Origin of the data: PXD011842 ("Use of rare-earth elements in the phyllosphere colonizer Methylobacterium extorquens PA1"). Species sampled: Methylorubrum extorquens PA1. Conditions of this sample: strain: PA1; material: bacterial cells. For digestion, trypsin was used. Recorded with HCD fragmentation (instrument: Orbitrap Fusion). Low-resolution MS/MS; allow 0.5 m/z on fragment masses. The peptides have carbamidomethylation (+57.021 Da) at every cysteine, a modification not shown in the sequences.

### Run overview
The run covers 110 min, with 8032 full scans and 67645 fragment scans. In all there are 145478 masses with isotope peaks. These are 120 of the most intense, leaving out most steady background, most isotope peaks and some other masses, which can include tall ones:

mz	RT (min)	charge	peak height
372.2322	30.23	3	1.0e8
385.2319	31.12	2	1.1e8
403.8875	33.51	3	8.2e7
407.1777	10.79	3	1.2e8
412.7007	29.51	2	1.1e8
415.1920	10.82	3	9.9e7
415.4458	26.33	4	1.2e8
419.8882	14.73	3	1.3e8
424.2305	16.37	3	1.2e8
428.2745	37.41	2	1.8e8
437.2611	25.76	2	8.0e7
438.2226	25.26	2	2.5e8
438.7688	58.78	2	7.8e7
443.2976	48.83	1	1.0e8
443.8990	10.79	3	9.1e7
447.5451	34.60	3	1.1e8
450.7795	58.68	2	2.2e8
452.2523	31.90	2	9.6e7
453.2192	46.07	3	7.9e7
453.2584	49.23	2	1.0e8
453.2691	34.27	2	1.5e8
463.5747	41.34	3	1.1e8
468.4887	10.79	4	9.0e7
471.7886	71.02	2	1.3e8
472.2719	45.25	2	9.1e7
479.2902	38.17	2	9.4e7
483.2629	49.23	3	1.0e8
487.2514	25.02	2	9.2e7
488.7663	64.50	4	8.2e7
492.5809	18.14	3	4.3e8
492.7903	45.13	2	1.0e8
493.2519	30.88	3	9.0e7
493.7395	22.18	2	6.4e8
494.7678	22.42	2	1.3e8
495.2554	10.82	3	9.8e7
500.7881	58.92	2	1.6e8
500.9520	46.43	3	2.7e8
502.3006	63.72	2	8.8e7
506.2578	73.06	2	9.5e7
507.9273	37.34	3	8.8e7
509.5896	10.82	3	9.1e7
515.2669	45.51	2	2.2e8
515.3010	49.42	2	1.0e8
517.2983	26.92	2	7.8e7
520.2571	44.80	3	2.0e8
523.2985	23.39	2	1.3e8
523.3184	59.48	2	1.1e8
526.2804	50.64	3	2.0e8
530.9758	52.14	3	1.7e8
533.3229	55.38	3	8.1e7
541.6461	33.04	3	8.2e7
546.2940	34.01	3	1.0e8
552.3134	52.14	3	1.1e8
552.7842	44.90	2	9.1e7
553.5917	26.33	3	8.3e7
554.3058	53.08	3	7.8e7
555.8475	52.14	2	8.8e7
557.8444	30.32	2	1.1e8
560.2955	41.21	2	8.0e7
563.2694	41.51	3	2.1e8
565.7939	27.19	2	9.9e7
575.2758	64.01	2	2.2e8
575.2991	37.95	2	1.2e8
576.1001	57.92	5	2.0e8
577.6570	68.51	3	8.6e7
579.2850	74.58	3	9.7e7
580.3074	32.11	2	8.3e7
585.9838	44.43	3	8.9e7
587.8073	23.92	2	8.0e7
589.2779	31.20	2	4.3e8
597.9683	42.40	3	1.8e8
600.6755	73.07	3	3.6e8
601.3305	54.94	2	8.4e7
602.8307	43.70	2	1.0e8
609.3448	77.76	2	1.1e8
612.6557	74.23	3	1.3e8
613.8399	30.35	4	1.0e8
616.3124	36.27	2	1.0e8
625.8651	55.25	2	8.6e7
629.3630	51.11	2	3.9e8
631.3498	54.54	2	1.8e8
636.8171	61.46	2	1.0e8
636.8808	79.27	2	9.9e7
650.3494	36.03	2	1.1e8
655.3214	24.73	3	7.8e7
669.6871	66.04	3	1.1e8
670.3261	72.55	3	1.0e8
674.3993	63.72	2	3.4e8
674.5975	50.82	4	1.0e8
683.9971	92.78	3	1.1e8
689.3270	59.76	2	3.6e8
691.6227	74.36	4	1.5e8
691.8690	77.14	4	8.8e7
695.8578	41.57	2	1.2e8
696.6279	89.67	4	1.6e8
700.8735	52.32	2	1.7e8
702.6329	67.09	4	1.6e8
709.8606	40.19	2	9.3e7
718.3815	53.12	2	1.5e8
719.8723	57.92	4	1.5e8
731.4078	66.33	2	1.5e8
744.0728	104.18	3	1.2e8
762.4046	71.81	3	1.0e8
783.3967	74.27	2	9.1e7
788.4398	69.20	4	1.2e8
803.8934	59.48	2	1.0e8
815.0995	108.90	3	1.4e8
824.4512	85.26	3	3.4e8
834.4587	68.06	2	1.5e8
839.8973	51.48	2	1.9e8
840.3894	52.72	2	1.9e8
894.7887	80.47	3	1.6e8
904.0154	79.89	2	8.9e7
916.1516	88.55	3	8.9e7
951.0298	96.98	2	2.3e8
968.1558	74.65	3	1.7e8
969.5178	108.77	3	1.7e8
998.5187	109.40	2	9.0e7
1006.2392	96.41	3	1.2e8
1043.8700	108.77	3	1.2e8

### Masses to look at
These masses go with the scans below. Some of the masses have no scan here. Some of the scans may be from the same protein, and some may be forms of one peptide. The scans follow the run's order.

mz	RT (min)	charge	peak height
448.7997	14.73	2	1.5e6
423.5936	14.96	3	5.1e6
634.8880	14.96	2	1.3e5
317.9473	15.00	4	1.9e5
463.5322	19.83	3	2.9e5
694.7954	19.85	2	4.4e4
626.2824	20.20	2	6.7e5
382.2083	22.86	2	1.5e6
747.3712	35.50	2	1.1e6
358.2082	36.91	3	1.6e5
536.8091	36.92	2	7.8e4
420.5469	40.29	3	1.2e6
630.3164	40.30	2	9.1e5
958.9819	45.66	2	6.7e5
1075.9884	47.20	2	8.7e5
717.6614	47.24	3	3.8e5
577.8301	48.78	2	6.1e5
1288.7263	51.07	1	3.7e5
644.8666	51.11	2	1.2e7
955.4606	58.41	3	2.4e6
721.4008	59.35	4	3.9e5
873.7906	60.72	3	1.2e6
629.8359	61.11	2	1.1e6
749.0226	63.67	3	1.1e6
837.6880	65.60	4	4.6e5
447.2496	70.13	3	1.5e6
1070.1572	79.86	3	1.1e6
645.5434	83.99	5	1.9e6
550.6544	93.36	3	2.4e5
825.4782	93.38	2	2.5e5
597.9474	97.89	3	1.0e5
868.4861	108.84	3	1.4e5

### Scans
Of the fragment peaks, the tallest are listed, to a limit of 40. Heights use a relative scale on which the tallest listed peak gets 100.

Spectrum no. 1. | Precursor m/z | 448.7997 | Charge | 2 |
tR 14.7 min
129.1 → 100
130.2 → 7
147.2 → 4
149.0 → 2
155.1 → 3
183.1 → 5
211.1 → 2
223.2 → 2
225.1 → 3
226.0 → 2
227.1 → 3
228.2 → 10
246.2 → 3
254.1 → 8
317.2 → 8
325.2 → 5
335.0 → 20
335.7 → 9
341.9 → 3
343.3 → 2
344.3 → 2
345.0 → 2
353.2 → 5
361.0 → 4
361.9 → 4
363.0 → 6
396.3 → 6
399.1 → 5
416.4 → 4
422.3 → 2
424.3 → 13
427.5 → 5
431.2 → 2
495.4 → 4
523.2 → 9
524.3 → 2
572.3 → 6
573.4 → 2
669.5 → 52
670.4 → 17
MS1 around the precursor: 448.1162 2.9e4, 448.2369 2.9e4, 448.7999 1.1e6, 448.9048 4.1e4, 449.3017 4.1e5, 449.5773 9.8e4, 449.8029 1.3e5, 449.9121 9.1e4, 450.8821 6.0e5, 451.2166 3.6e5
Plausible peptides: {"VKPGVVAVK": "99%"}
Source protein: Probable periplasmic serine endoprotease DegP-like (degP, A0A1P8QMN7, Methylorubrum extorquens)
Annotation: 129.1 y(1)-H2O+, 147.2 y(1)+, 211.1 b(2)-NH3+, 228.2 b(2)+, 246.2 y(2)+, 317.2 y(3)+, 325.2 b(3)+, 335.0 y(7)++, 416.4 y(4)+, 572.3 y(6)+, 573.4 y(6)+ isotope, 669.5 y(7)+, 670.4 y(7)+ isotope

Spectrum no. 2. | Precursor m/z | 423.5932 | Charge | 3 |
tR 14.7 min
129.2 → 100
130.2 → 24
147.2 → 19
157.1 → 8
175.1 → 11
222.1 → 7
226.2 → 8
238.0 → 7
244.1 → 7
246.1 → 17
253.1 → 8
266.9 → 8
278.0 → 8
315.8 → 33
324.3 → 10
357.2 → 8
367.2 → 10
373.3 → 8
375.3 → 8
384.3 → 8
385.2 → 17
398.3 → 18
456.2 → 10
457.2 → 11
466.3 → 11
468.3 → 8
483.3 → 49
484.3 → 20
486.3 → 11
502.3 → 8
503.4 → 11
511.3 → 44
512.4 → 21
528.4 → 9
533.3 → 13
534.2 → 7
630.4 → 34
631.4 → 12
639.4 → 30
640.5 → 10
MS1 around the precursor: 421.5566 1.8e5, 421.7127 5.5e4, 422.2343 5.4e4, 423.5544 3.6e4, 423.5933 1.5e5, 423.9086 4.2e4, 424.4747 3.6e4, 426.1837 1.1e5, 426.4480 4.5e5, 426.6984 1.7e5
Plausible peptides: {"RIAGLKPGTEVK": "99%"}
Source protein: Probable periplasmic serine endoprotease DegP-like (degP, A0A1P8QMN7, Methylorubrum extorquens)
Annotation: 129.2 a(1)+ or y(1)-H2O+, 147.2 y(1)+, 246.1 y(2)+, 315.8 y(6)++, 375.3 y(3)+, 398.3 b(4)+, 503.4 b(10)-H2O++, 511.3 b(5)+, 533.3 y(5)+, 630.4 y(6)+, 631.4 y(6)+ isotope, 639.4 b(6)+, 640.5 b(6)+ isotope

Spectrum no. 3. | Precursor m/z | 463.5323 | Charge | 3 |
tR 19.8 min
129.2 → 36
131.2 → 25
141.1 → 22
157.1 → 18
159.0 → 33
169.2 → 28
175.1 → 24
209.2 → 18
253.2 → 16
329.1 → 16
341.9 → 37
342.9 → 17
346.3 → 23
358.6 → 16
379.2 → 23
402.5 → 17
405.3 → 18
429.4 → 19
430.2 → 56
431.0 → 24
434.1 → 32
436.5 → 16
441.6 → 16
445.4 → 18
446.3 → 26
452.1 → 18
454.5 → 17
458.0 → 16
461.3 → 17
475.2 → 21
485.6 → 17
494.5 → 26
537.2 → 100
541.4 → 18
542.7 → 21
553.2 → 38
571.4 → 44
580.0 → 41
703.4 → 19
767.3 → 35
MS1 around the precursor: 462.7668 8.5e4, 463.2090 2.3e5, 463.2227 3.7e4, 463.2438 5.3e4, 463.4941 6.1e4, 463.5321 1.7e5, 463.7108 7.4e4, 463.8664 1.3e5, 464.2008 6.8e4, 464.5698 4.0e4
Plausible peptides: {"ANTDDDWSHATR": "90%"}
Source protein: DUF2380 domain-containing protein (Q8GEK7, Methylorubrum extorquens)
Annotation: 157.1 y(1)-H2O+, 159.0 immonium W, 175.1 y(1)+, 329.1 y(3)-H2O+, 379.2 y(6)++, 494.5 y(8)++, 571.4 y(5)+

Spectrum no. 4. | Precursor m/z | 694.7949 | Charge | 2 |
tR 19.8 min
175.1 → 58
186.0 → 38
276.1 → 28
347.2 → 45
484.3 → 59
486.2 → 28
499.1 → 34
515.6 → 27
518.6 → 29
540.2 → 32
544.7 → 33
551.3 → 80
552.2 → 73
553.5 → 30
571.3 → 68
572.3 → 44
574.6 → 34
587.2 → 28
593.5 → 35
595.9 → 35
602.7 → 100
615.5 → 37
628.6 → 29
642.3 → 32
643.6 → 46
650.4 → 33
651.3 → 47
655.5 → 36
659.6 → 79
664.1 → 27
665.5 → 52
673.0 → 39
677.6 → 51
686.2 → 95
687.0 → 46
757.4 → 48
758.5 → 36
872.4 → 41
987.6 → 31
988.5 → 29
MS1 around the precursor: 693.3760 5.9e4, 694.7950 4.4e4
Plausible peptides: {"ANTDDDWSHATR": "99%"}
Source protein: DUF2380 domain-containing protein (Q8GEK7, Methylorubrum extorquens)
Annotation: 175.1 y(1)+, 186.0 b(2)+, 276.1 y(2)+, 347.2 y(3)+, 484.3 y(4)+, 571.3 y(5)+, 757.4 y(6)+, 872.4 y(7)+, 987.6 y(8)+

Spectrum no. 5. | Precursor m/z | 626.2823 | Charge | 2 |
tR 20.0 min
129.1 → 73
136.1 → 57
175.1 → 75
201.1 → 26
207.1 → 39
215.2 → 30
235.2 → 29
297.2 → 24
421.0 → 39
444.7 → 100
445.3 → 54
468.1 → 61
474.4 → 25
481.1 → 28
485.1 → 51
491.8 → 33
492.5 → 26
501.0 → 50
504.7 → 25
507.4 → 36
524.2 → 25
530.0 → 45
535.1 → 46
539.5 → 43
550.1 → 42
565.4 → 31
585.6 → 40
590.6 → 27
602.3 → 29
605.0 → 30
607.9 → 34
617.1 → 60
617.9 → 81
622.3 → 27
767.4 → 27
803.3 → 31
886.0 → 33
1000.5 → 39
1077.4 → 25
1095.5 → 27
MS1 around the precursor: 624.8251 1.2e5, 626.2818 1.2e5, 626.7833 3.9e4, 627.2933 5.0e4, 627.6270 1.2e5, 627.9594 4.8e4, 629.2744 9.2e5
Plausible peptides: unknown

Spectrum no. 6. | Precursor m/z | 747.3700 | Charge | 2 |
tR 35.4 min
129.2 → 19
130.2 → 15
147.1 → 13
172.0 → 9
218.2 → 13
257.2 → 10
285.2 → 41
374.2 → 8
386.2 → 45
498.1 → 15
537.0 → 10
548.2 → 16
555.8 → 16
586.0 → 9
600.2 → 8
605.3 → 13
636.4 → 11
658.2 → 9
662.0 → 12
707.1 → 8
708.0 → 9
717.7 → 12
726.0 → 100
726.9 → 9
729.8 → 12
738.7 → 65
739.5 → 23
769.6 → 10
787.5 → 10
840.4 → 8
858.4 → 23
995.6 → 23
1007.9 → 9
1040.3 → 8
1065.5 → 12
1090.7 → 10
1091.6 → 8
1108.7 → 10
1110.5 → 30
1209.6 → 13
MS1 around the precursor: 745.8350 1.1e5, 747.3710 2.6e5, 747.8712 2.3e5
Plausible peptides: {"[Carbamyl]-GALVDHAENGTPAAK": "80%"}
Source protein: Probable periplasmic serine endoprotease DegP-like (degP, A0A1P8QMN7, Methylorubrum extorquens), if the peptide is right
Annotation: 129.2 y(1)-H2O+, 147.1 y(1)+, 172.0 b(2)+, 218.2 y(2)+, 257.2 a(3)+, 285.2 b(3)+, 386.2 y(4)+, 555.8 y(11)++, 605.3 y(12)++, 636.4 b(6)+, 662.0 y(13)++, 738.7 precursor-H2O++, 787.5 y(8)+, 840.4 y(9)-H2O+, 858.4 y(9)+, 995.6 y(10)+, 1110.5 y(11)+, 1209.6 y(12)+

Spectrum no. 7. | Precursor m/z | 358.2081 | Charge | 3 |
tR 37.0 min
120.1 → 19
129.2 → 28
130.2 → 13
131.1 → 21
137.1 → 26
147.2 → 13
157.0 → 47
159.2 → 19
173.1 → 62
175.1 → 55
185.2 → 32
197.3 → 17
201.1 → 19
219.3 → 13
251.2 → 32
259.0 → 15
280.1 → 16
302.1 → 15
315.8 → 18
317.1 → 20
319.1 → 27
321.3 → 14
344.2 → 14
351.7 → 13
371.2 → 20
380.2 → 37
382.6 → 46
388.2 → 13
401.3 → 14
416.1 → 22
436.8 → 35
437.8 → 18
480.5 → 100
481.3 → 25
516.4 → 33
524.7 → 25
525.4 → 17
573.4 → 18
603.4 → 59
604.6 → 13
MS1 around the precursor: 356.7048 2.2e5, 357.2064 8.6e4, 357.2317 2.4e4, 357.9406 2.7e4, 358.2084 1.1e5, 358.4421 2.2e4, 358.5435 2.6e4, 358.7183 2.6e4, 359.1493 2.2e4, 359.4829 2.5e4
Plausible peptides: {"LSIEEIGRR": "99%"}
Source protein: Host attachment protein (KEC54_19245, A0AAX3WAR3, Methylorubrum extorquens)
Annotation: 157.0 y(1)-H2O+, 173.1 a(2)+, 175.1 y(1)+, 201.1 b(2)+, 251.2 y(4)++, 315.8 y(5)++, 371.2 y(3)-NH3+ or y(6)-H2O++, 380.2 y(6)++, 388.2 y(3)+, 436.8 y(7)++, 480.5 y(8)++

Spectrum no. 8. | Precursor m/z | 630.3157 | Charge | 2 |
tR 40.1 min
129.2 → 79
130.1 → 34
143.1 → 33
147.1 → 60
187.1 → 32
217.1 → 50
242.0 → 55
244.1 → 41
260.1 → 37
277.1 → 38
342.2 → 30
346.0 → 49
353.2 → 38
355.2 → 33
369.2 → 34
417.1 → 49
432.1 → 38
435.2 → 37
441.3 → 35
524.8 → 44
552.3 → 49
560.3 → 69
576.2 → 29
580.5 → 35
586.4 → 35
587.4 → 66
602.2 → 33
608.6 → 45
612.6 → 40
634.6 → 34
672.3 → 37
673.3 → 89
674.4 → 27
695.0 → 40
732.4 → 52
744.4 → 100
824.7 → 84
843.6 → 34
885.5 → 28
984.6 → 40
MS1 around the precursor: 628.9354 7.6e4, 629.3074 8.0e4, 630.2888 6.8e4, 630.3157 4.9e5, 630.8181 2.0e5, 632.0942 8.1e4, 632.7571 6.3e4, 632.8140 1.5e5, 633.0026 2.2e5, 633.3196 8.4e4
Plausible peptides: {"TDEAVALAQDAR": "99%"}
Source protein: Dihydrodipicolinate synthase family protein (KEC54_03790, A0AAX3WGX8, Methylorubrum extorquens)
Annotation: 217.1 b(2)+, 346.0 b(3)+, 417.1 b(4)+, 560.3 y(5)+, 587.4 b(6)+, 673.3 y(6)+, 674.4 y(6)+ isotope, 744.4 y(7)+, 843.6 y(8)+

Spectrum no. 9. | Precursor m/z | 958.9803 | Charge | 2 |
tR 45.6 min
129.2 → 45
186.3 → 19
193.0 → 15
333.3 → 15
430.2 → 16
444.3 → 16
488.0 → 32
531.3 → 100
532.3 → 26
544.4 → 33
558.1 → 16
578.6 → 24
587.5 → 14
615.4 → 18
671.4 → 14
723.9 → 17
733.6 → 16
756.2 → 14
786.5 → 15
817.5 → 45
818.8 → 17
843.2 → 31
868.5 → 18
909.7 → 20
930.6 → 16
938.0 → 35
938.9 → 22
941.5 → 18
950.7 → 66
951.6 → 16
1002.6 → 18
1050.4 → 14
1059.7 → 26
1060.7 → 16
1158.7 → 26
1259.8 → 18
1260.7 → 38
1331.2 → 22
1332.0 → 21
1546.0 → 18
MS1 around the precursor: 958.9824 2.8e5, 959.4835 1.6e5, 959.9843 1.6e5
Plausible peptides: {"GGK[Carbamyl]SDVATVELGTQPTDAK": "70%", "[Carbamyl]-GGKSDVATVELGTQPTDAK": "5%"}
The doubt is over which residue is modified.
Source protein: Probable periplasmic serine endoprotease DegP-like (degP, A0A1P8QMN7, Methylorubrum extorquens), if the peptide is right
Annotation (best match): 129.2 y(1)-H2O+, 333.3 y(3)+, 531.3 y(5)+, 532.3 y(5)+ isotope, 587.5 b(6)+, 817.5 y(8)+, 930.6 y(9)+, 1059.7 y(10)+, 1060.7 y(10)+ isotope, 1158.7 y(11)+, 1259.8 y(12)+

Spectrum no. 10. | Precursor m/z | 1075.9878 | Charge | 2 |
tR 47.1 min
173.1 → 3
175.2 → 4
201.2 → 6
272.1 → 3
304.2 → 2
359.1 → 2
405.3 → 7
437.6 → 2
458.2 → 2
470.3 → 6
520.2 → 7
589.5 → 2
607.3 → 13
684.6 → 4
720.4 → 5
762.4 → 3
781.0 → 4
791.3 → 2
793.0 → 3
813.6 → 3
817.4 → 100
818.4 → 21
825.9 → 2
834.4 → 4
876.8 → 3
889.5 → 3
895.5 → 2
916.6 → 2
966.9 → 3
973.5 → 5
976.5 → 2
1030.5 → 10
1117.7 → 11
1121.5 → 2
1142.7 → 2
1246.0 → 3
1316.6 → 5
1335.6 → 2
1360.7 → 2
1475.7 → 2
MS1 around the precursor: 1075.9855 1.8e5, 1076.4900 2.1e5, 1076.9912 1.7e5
Plausible peptides: {"SLASETSDDQSGGVPLSDTER": "99%"}
Source protein: MucR family transcriptional regulator (KEC54_00640, A0AAX3WF34, Methylorubrum extorquens)
Annotation: 173.1 a(2)+, 175.2 y(1)+, 201.2 b(2)+, 272.1 b(3)+, 304.2 y(2)+, 359.1 b(4)+, 405.3 y(3)+, 470.3 b(5)-H2O+, 520.2 y(4)+, 589.5 b(6)+, 607.3 y(5)+, 720.4 y(6)+, 791.3 b(8)+, 817.4 y(7)+, 818.4 y(7)+ isotope, 916.6 y(8)+, 966.9 y(19)-H2O++, 973.5 y(9)+, 1030.5 y(10)+, 1117.7 y(11)+, 1121.5 b(11)+, 1316.6 b(14)-H2O+, 1360.7 y(13)+, 1475.7 y(14)+

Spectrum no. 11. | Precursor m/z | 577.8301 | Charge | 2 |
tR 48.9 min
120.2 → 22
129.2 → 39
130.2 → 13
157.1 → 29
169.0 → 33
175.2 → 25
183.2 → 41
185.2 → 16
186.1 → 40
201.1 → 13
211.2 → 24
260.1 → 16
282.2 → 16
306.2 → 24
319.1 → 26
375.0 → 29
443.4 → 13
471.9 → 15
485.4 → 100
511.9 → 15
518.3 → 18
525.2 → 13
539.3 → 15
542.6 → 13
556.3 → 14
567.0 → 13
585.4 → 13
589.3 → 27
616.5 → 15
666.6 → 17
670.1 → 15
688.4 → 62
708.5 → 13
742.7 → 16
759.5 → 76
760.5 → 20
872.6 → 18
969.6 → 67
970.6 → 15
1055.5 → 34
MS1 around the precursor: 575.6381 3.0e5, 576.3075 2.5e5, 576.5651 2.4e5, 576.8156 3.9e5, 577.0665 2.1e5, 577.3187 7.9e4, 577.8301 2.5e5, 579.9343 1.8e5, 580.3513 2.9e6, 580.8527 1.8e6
Plausible peptides: {"GQPLAVATLER": "99%"}
Source protein: Adenylate/guanylate cyclase domain-containing protein (KEC54_27245, A0AAX3WGW4, Methylorubrum extorquens)
Annotation: 157.1 y(1)-H2O+, 169.0 b(2)-NH3+, 175.2 y(1)+, 186.1 b(2)+, 485.4 y(9)++, 518.3 y(4)+, 589.3 y(5)+, 688.4 y(6)+, 759.5 y(7)+, 760.5 y(7)+ isotope, 872.6 y(8)+, 969.6 y(9)+, 970.6 y(9)+ isotope

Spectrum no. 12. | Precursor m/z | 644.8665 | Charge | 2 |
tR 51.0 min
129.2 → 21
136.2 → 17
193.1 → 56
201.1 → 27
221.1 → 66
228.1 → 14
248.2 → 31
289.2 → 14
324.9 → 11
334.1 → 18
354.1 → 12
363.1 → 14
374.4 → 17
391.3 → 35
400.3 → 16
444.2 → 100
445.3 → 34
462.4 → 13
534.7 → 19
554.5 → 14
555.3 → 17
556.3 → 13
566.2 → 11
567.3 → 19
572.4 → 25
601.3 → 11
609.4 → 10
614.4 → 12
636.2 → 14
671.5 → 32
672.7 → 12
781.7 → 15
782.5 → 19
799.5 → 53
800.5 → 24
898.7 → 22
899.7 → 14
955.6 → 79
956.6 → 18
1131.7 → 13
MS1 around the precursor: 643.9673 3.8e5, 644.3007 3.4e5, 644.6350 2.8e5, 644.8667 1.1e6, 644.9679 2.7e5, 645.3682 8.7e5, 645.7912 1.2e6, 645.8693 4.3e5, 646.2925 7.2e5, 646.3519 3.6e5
Plausible peptides: {"GYLGVQVQPVTK": "99%"}
Source protein: Probable periplasmic serine endoprotease DegP-like (degP, A0A1P8QMN7, Methylorubrum extorquens)
Annotation: 129.2 y(1)-H2O+, 136.2 immonium Y, 193.1 a(2)+, 221.1 b(2)+, 248.2 y(2)+, 334.1 b(3)+, 391.3 b(4)+, 400.3 y(7)++, 444.2 y(4)+, 445.3 y(4)+ isotope, 462.4 a(5)+, 555.3 y(5)-NH3+, 572.4 y(5)+, 601.3 b(6)-NH3+, 636.2 precursor-H2O++, 671.5 y(6)+, 782.5 y(7)-NH3+, 799.5 y(7)+, 800.5 y(7)+ isotope, 898.7 y(8)+, 899.7 y(8)+ isotope, 955.6 y(9)+, 956.6 y(9)+ isotope

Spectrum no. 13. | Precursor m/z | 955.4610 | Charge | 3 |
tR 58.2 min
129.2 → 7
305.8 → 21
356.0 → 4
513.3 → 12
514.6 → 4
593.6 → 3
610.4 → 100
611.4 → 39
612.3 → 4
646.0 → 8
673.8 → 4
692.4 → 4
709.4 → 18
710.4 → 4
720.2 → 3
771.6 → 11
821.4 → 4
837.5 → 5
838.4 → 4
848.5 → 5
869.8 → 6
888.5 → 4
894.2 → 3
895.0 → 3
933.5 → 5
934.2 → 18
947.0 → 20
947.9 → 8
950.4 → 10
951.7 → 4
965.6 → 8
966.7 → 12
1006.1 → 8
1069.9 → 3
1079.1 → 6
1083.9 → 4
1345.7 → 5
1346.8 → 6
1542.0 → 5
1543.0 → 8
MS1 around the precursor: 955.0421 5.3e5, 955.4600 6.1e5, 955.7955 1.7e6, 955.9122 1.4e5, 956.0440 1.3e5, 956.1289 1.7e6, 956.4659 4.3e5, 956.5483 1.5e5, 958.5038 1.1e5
Plausible peptides: {"VKLDNSADDDDDSAGGPNLQQVPPQLR": "90%"}
Source protein: Probable periplasmic serine endoprotease DegP-like (degP, A0A1P8QMN7, Methylorubrum extorquens)
Annotation: 305.8 y(5)++, 513.3 y(4)+, 610.4 y(5)+, 611.4 y(5)+ isotope, 692.4 y(6)-NH3+, 709.4 y(6)+, 837.5 y(7)+, 950.4 b(19)++, 965.6 y(8)+, 1345.7 b(26)++, 1346.8 y(12)+

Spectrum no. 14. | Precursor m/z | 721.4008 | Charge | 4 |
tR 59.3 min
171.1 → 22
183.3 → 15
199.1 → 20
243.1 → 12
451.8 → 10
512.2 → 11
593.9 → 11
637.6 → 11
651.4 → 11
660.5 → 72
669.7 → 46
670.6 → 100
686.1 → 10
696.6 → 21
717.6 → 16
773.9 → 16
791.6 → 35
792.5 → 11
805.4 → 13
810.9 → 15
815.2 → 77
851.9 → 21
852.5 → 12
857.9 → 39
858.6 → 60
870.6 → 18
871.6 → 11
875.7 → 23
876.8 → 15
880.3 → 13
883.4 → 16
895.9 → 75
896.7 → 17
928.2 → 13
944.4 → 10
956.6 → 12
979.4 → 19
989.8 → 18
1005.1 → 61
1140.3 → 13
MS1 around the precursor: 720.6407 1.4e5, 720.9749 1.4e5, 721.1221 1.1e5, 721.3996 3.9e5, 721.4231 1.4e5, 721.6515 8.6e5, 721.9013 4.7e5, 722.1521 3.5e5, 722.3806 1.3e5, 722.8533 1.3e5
Plausible peptides: {"TPIEAPEHPPGSFANVVDKVKPGVVAVK": "90%"}
Source protein: Probable periplasmic serine endoprotease DegP-like (degP, A0A1P8QMN7, Methylorubrum extorquens)
Annotation: 171.1 a(2)+, 199.1 b(2)+, 512.2 b(5)+, 669.7 y(7)+, 791.6 y(23)+++, 815.2 y(24)+++, 875.7 b(8)+, 876.8 b(8)+ isotope, 895.9 y(26)+++, 928.2 y(27)+++, 1005.1 y(20)++

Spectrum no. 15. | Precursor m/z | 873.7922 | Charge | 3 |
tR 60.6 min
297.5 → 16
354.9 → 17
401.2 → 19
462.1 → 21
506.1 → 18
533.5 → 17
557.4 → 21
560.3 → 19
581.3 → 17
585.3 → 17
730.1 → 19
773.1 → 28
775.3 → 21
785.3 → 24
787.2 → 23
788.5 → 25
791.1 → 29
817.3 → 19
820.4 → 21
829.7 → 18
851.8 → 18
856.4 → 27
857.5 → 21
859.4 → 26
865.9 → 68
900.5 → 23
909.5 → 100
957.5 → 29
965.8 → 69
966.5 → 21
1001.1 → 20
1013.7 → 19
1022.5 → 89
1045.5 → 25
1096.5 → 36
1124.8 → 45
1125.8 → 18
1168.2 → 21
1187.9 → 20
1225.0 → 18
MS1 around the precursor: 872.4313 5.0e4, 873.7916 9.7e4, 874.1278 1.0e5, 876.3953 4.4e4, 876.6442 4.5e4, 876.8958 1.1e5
Plausible peptides: {"GAVGSGFIISADGYVVTN[Deamidated]NHVVDKAK": "35%", "GAVGSGFIISADGYVVTNN[Deamidated]HVVDKAK": "30%", "GAVGSGFIISADGYVVTNNHVVDKAK with an M+1 precursor": "15%"}
The 1 Da shift has two readings: isotope or deamidation.
Source protein: Probable periplasmic serine endoprotease DegP-like (degP, A0A1P8QMN7, Methylorubrum extorquens), if the peptide is right
Annotation (best match): 401.2 a(6)+, 560.3 y(5)+, 773.1 y(14)++, 865.9 y(16)++, 900.5 y(17)-H2O++, 909.5 y(17)++, 965.8 y(18)++, 1013.7 y(19)-H2O++, 1022.5 y(19)++, 1096.5 y(20)++, 1124.8 y(21)++, 1168.2 y(22)++

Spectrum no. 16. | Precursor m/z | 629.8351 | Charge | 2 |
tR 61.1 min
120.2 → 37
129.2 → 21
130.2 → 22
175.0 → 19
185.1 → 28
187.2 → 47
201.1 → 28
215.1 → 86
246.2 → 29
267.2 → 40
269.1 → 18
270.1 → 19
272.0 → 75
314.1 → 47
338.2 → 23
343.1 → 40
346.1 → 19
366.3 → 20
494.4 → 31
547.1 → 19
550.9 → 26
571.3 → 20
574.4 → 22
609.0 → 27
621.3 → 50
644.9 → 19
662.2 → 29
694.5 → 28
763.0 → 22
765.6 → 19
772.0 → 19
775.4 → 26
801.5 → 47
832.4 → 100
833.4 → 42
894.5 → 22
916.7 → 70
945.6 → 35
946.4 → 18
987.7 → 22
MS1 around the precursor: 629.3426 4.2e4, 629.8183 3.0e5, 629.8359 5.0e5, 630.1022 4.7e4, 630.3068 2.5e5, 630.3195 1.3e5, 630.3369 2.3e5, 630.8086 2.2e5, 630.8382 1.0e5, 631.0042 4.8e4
Plausible peptides: {"[Carbamyl]-DIADGLGLDKAK": "75%"}
Source protein: Probable periplasmic serine endoprotease DegP-like (degP, A0A1P8QMN7, Methylorubrum extorquens), if the peptide is right
Annotation: 129.2 y(1)-H2O+, 130.2 y(1)-NH3+, 201.1 y(2)-NH3+, 272.0 b(2)+, 343.1 b(3)+, 346.1 y(3)+, 494.4 y(10)++, 550.9 y(11)++, 574.4 y(5)+, 801.5 y(8)+, 916.7 y(9)+, 987.7 y(10)+

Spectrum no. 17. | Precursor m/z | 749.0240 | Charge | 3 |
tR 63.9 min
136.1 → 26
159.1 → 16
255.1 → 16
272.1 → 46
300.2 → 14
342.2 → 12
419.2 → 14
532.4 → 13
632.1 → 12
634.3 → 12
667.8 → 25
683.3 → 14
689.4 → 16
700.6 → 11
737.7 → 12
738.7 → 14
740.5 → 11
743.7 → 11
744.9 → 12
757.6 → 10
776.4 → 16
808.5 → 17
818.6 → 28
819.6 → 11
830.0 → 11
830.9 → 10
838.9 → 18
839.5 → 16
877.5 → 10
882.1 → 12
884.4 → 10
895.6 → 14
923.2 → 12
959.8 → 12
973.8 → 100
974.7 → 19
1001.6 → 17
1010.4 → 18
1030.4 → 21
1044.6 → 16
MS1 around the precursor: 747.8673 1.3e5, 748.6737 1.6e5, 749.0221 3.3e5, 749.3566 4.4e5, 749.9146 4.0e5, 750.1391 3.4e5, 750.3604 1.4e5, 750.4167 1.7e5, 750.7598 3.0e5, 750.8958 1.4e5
Plausible peptides: {"WLTDDTPDRPDDPVAYAAAR": "40%"}
Source protein: Putative metallophosphoesterase (TK0001_2258, A0A2N9ANX0, Methylorubrum extorquens), if the peptide is right
Annotation: 136.1 immonium Y, 272.1 a(2)+, 300.2 b(2)+, 757.6 y(14)++, 818.6 y(8)+, 819.6 y(8)+ isotope, 838.9 b(15)-H2O++, 923.2 y(17)++, 973.8 y(18)++, 1030.4 y(19)++ or y(10)-H2O+

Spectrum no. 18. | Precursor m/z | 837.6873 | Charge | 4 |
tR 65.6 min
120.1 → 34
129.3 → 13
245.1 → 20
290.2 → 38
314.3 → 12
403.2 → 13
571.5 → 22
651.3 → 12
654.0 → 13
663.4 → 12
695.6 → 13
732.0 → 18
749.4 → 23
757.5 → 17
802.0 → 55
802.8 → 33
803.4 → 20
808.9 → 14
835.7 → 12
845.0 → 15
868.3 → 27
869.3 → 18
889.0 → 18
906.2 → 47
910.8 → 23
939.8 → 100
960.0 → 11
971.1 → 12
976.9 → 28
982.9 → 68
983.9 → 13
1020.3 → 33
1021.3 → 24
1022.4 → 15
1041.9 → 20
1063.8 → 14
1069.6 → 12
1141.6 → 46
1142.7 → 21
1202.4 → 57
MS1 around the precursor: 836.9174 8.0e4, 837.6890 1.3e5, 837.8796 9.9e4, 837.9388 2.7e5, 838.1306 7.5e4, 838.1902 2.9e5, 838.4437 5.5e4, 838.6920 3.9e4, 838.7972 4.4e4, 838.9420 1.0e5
Plausible peptides: {"AAFLETLAQPHQGPTVAVTHHPPSPLAADAFR": "90%"}
Source protein: Putative metallophosphoesterase (TK0001_2258, A0A2N9ANX0, Methylorubrum extorquens)
Annotation: 120.1 immonium F, 290.2 b(3)+, 403.2 b(4)+, 571.5 y(11)++, 802.0 y(23)+++, 868.3 y(25)+++, 906.2 y(26)+++, 939.8 y(27)+++, 982.9 y(28)+++, 1020.3 y(29)+++, 1141.6 y(11)+, 1142.7 y(11)+ isotope, 1202.4 y(23)++

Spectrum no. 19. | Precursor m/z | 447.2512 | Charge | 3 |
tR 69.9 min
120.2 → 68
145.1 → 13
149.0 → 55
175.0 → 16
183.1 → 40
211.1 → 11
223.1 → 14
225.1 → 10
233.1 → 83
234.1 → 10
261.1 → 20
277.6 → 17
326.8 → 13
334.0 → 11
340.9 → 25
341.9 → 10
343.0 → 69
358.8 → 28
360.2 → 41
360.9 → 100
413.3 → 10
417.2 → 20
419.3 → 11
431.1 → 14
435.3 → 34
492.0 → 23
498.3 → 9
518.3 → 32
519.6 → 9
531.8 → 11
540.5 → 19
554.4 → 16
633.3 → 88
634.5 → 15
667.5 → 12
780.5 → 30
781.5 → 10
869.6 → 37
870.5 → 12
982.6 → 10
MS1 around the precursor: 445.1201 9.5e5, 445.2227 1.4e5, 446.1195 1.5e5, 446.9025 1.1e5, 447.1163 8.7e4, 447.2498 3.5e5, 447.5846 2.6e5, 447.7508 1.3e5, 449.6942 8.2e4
Plausible peptides: {"LFPLSDLHLER": "99%"}
Source protein: Putative metallophosphoesterase (TK0001_2258, A0A2N9ANX0, Methylorubrum extorquens)
Annotation: 120.2 immonium F, 175.0 y(1)+, 233.1 a(2)+, 261.1 b(2)+, 277.6 y(4)++, 334.0 y(5)++, 360.9 y(9)+++, 417.2 y(3)+, 435.3 y(7)++, 492.0 y(8)++, 540.5 y(9)++, 554.4 y(4)+, 667.5 y(5)+, 869.6 y(7)+, 870.5 y(7)+ isotope, 982.6 y(8)+

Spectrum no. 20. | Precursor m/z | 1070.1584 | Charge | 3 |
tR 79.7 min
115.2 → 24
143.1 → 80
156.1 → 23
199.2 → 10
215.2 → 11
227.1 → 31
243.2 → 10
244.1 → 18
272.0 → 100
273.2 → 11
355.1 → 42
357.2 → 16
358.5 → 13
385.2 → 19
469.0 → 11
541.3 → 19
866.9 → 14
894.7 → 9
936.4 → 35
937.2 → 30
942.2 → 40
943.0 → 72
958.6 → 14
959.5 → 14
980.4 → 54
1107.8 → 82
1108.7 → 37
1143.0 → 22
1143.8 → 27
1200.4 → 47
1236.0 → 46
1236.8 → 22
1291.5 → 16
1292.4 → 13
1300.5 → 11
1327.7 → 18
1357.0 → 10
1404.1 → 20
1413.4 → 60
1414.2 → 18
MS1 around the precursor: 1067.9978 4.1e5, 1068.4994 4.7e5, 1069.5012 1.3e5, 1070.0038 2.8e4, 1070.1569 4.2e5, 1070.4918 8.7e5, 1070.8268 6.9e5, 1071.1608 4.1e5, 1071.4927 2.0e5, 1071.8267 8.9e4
Plausible peptides: {"AAELPEQADAPDEIDESITRVPFEDDGAAH": "90%"}
Source protein: MucR family transcriptional regulator (KEC54_00640, A0AAX3WF34, Methylorubrum extorquens)
Annotation: 143.1 b(2)+, 156.1 y(1)+, 227.1 y(2)+, 244.1 a(3)+, 272.0 b(3)+, 355.1 y(4)+, 357.2 a(4)+, 385.2 b(4)+, 866.9 y(24)+++, 936.4 y(17)++, 942.2 y(26)+++, 958.6 y(9)+, 1143.0 y(21)++, 1200.4 y(22)++, 1236.0 y(23)++

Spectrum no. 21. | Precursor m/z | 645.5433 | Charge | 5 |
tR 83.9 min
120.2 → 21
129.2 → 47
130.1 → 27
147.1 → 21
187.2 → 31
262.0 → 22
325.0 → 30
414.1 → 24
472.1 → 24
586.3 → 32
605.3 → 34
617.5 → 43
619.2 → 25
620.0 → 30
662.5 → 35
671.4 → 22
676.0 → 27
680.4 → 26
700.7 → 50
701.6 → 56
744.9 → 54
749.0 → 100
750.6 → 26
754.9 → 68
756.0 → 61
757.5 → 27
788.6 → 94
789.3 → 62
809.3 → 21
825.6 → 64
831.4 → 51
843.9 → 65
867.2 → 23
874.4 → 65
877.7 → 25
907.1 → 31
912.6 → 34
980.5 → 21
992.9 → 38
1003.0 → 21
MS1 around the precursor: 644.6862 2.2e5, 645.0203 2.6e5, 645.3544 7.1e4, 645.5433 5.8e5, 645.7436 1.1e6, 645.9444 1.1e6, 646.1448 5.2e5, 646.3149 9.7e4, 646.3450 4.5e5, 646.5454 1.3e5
Plausible peptides: none found

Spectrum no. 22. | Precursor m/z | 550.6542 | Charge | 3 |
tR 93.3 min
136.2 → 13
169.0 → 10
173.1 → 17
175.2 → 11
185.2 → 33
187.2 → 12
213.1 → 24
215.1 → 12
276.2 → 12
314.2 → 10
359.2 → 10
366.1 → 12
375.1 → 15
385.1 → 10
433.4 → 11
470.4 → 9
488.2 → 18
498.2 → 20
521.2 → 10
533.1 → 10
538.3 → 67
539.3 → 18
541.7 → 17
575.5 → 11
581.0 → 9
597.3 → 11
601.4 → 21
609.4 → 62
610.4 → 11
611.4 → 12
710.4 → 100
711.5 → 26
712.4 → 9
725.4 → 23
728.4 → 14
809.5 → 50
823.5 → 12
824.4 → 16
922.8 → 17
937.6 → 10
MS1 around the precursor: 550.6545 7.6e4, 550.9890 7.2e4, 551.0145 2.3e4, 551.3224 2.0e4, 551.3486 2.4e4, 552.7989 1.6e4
Plausible peptides: {"LVTLATEIVTAYVTR": "99%"}
Source protein: MucR family transcriptional regulator (KEC54_00640, A0AAX3WF34, Methylorubrum extorquens)
Annotation: 136.2 immonium Y, 175.2 y(1)+, 185.2 a(2)+, 213.1 b(2)+, 276.2 y(2)+, 314.2 b(3)+, 470.4 a(5)+, 498.2 b(5)+, 521.2 b(10)++ or y(4)-NH3+, 538.3 y(4)+, 539.3 y(4)+ isotope, 609.4 y(5)+, 610.4 y(5)+ isotope, 710.4 y(6)+, 711.5 y(6)+ isotope, 728.4 b(7)+, 809.5 y(7)+, 823.5 b(8)-H2O+

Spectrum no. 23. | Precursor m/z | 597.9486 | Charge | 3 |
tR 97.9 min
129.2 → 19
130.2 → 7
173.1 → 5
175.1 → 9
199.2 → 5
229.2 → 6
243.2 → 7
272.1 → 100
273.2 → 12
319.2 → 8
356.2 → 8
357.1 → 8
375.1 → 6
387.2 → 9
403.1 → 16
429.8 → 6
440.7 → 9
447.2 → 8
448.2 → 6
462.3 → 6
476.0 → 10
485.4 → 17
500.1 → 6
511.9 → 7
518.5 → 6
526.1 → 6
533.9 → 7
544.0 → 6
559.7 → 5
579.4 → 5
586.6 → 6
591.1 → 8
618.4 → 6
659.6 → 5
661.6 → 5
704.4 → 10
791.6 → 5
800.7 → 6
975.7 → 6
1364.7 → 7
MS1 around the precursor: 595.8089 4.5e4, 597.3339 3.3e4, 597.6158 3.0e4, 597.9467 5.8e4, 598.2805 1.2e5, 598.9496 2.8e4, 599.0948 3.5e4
Plausible peptides: unknown

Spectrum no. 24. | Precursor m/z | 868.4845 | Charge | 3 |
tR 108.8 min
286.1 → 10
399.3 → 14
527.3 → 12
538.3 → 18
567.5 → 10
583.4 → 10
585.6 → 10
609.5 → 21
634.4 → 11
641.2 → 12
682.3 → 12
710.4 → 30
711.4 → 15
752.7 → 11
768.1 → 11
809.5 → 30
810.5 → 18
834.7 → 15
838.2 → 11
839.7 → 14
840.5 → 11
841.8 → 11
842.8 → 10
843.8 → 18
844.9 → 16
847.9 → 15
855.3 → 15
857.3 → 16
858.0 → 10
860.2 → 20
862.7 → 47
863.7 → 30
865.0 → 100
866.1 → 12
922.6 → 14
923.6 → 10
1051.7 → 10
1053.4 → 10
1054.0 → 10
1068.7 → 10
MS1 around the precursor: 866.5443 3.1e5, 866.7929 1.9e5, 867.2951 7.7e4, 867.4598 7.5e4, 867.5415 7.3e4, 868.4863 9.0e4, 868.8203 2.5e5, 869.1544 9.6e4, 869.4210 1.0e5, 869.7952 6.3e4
Against scan 22, the neutral mass is about 953.49 Da heavier. Recurring here: that scan's y(4)+, y(5)+, y(6)+ and y(7)+.
Plausible peptides: {"AVDIVGQDRLVTLATEIVTAYVTR": "90%"}
Source protein: MucR family transcriptional regulator (KEC54_00640, A0AAX3WF34, Methylorubrum extorquens)
Annotation: 286.1 b(3)+, 399.3 b(4)+, 527.3 a(6)+, 538.3 y(4)+, 609.5 y(5)+, 634.4 b(12)++, 710.4 y(6)+, 711.4 y(6)+ isotope, 809.5 y(7)+, 810.5 y(7)+ isotope, 841.8 b(16)++, 862.7 precursor-H2O+++, 922.6 y(8)+, 923.6 y(8)+ isotope, 1051.7 y(9)+

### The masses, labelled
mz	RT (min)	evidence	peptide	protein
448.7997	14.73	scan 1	VKPGVVAVK	degP
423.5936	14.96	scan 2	RIAGLKPGTEVK	degP
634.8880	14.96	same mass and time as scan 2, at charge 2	RIAGLKPGTEVK	degP
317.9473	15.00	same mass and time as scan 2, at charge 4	RIAGLKPGTEVK	degP
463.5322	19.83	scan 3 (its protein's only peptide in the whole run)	ANTDDDWSHATR	DUF2380 domain-containing protein (Q8GEK7) (rests on one peptide)
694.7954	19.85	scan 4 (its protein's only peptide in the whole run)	ANTDDDWSHATR	DUF2380 domain-containing protein (Q8GEK7) (rests on one peptide)
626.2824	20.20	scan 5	not assigned	-
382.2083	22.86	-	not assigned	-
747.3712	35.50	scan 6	[Carbamyl]-GALVDHAENGTPAAK (uncertain)	degP, if the peptide is right
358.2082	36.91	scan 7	LSIEEIGRR	Host attachment protein (A0AAX3WAR3)
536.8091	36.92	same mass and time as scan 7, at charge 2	LSIEEIGRR	Host attachment protein (A0AAX3WAR3)
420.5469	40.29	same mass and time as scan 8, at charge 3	TDEAVALAQDAR	Dihydrodipicolinate synthase family protein (A0AAX3WGX8)
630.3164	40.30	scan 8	TDEAVALAQDAR	Dihydrodipicolinate synthase family protein (A0AAX3WGX8)
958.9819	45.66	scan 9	GGK[Carbamyl]SDVATVELGTQPTDAK (uncertain)	degP, if the peptide is right
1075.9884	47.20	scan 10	SLASETSDDQSGGVPLSDTER	MucR family transcriptional regulator (A0AAX3WF34)
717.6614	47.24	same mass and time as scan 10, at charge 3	SLASETSDDQSGGVPLSDTER	MucR family transcriptional regulator (A0AAX3WF34)
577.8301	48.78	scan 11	GQPLAVATLER	Adenylate/guanylate cyclase domain-containing protein (A0AAX3WGW4)
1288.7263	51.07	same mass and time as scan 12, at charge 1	GYLGVQVQPVTK	degP
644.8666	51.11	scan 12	GYLGVQVQPVTK	degP
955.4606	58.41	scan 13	VKLDNSADDDDDSAGGPNLQQVPPQLR	degP
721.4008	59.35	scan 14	TPIEAPEHPPGSFANVVDKVKPGVVAVK	degP
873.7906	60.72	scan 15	GAVGSGFIISADGYVVTN[Deamidated]NHVVDKAK (only a guess)	degP, if the peptide is right
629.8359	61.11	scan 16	[Carbamyl]-DIADGLGLDKAK (uncertain)	degP, if the peptide is right
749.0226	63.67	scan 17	WLTDDTPDRPDDPVAYAAAR (only a guess)	Putative metallophosphoesterase (A0A2N9ANX0), if the peptide is right
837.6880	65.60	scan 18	AAFLETLAQPHQGPTVAVTHHPPSPLAADAFR	Putative metallophosphoesterase (A0A2N9ANX0)
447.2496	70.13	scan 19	LFPLSDLHLER	Putative metallophosphoesterase (A0A2N9ANX0)
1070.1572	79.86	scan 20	AAELPEQADAPDEIDESITRVPFEDDGAAH	MucR family transcriptional regulator (A0AAX3WF34)
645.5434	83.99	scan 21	not assigned	-
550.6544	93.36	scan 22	LVTLATEIVTAYVTR	MucR family transcriptional regulator (A0AAX3WF34)
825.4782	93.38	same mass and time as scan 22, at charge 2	LVTLATEIVTAYVTR	MucR family transcriptional regulator (A0AAX3WF34)
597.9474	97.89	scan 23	not assigned	-
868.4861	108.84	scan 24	AVDIVGQDRLVTLATEIVTAYVTR	MucR family transcriptional regulator (A0AAX3WF34)

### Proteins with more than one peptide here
- Scans 1, 2, 12, 13 and 14: 5 peptides of Probable periplasmic serine endoprotease DegP-like (degP, A0A1P8QMN7, Methylorubrum extorquens). These scans cover residues 43-97, 298-309 and 362-373 of its 503 residues. Scans 6, 9, 15 and 16 may belong here too.
- Scans 10, 20, 22 and 24: 4 peptides of MucR family transcriptional regulator (KEC54_00640, A0AAX3WF34, Methylorubrum extorquens). These scans cover residues 2-25 and 136-186 of its 186 residues.
- Scans 18 and 19: 2 peptides of Putative metallophosphoesterase (TK0001_2258, A0A2N9ANX0, Methylorubrum extorquens). These scans cover residues 4-14 and 184-215 of its 282 residues. Scan 17 may belong here too.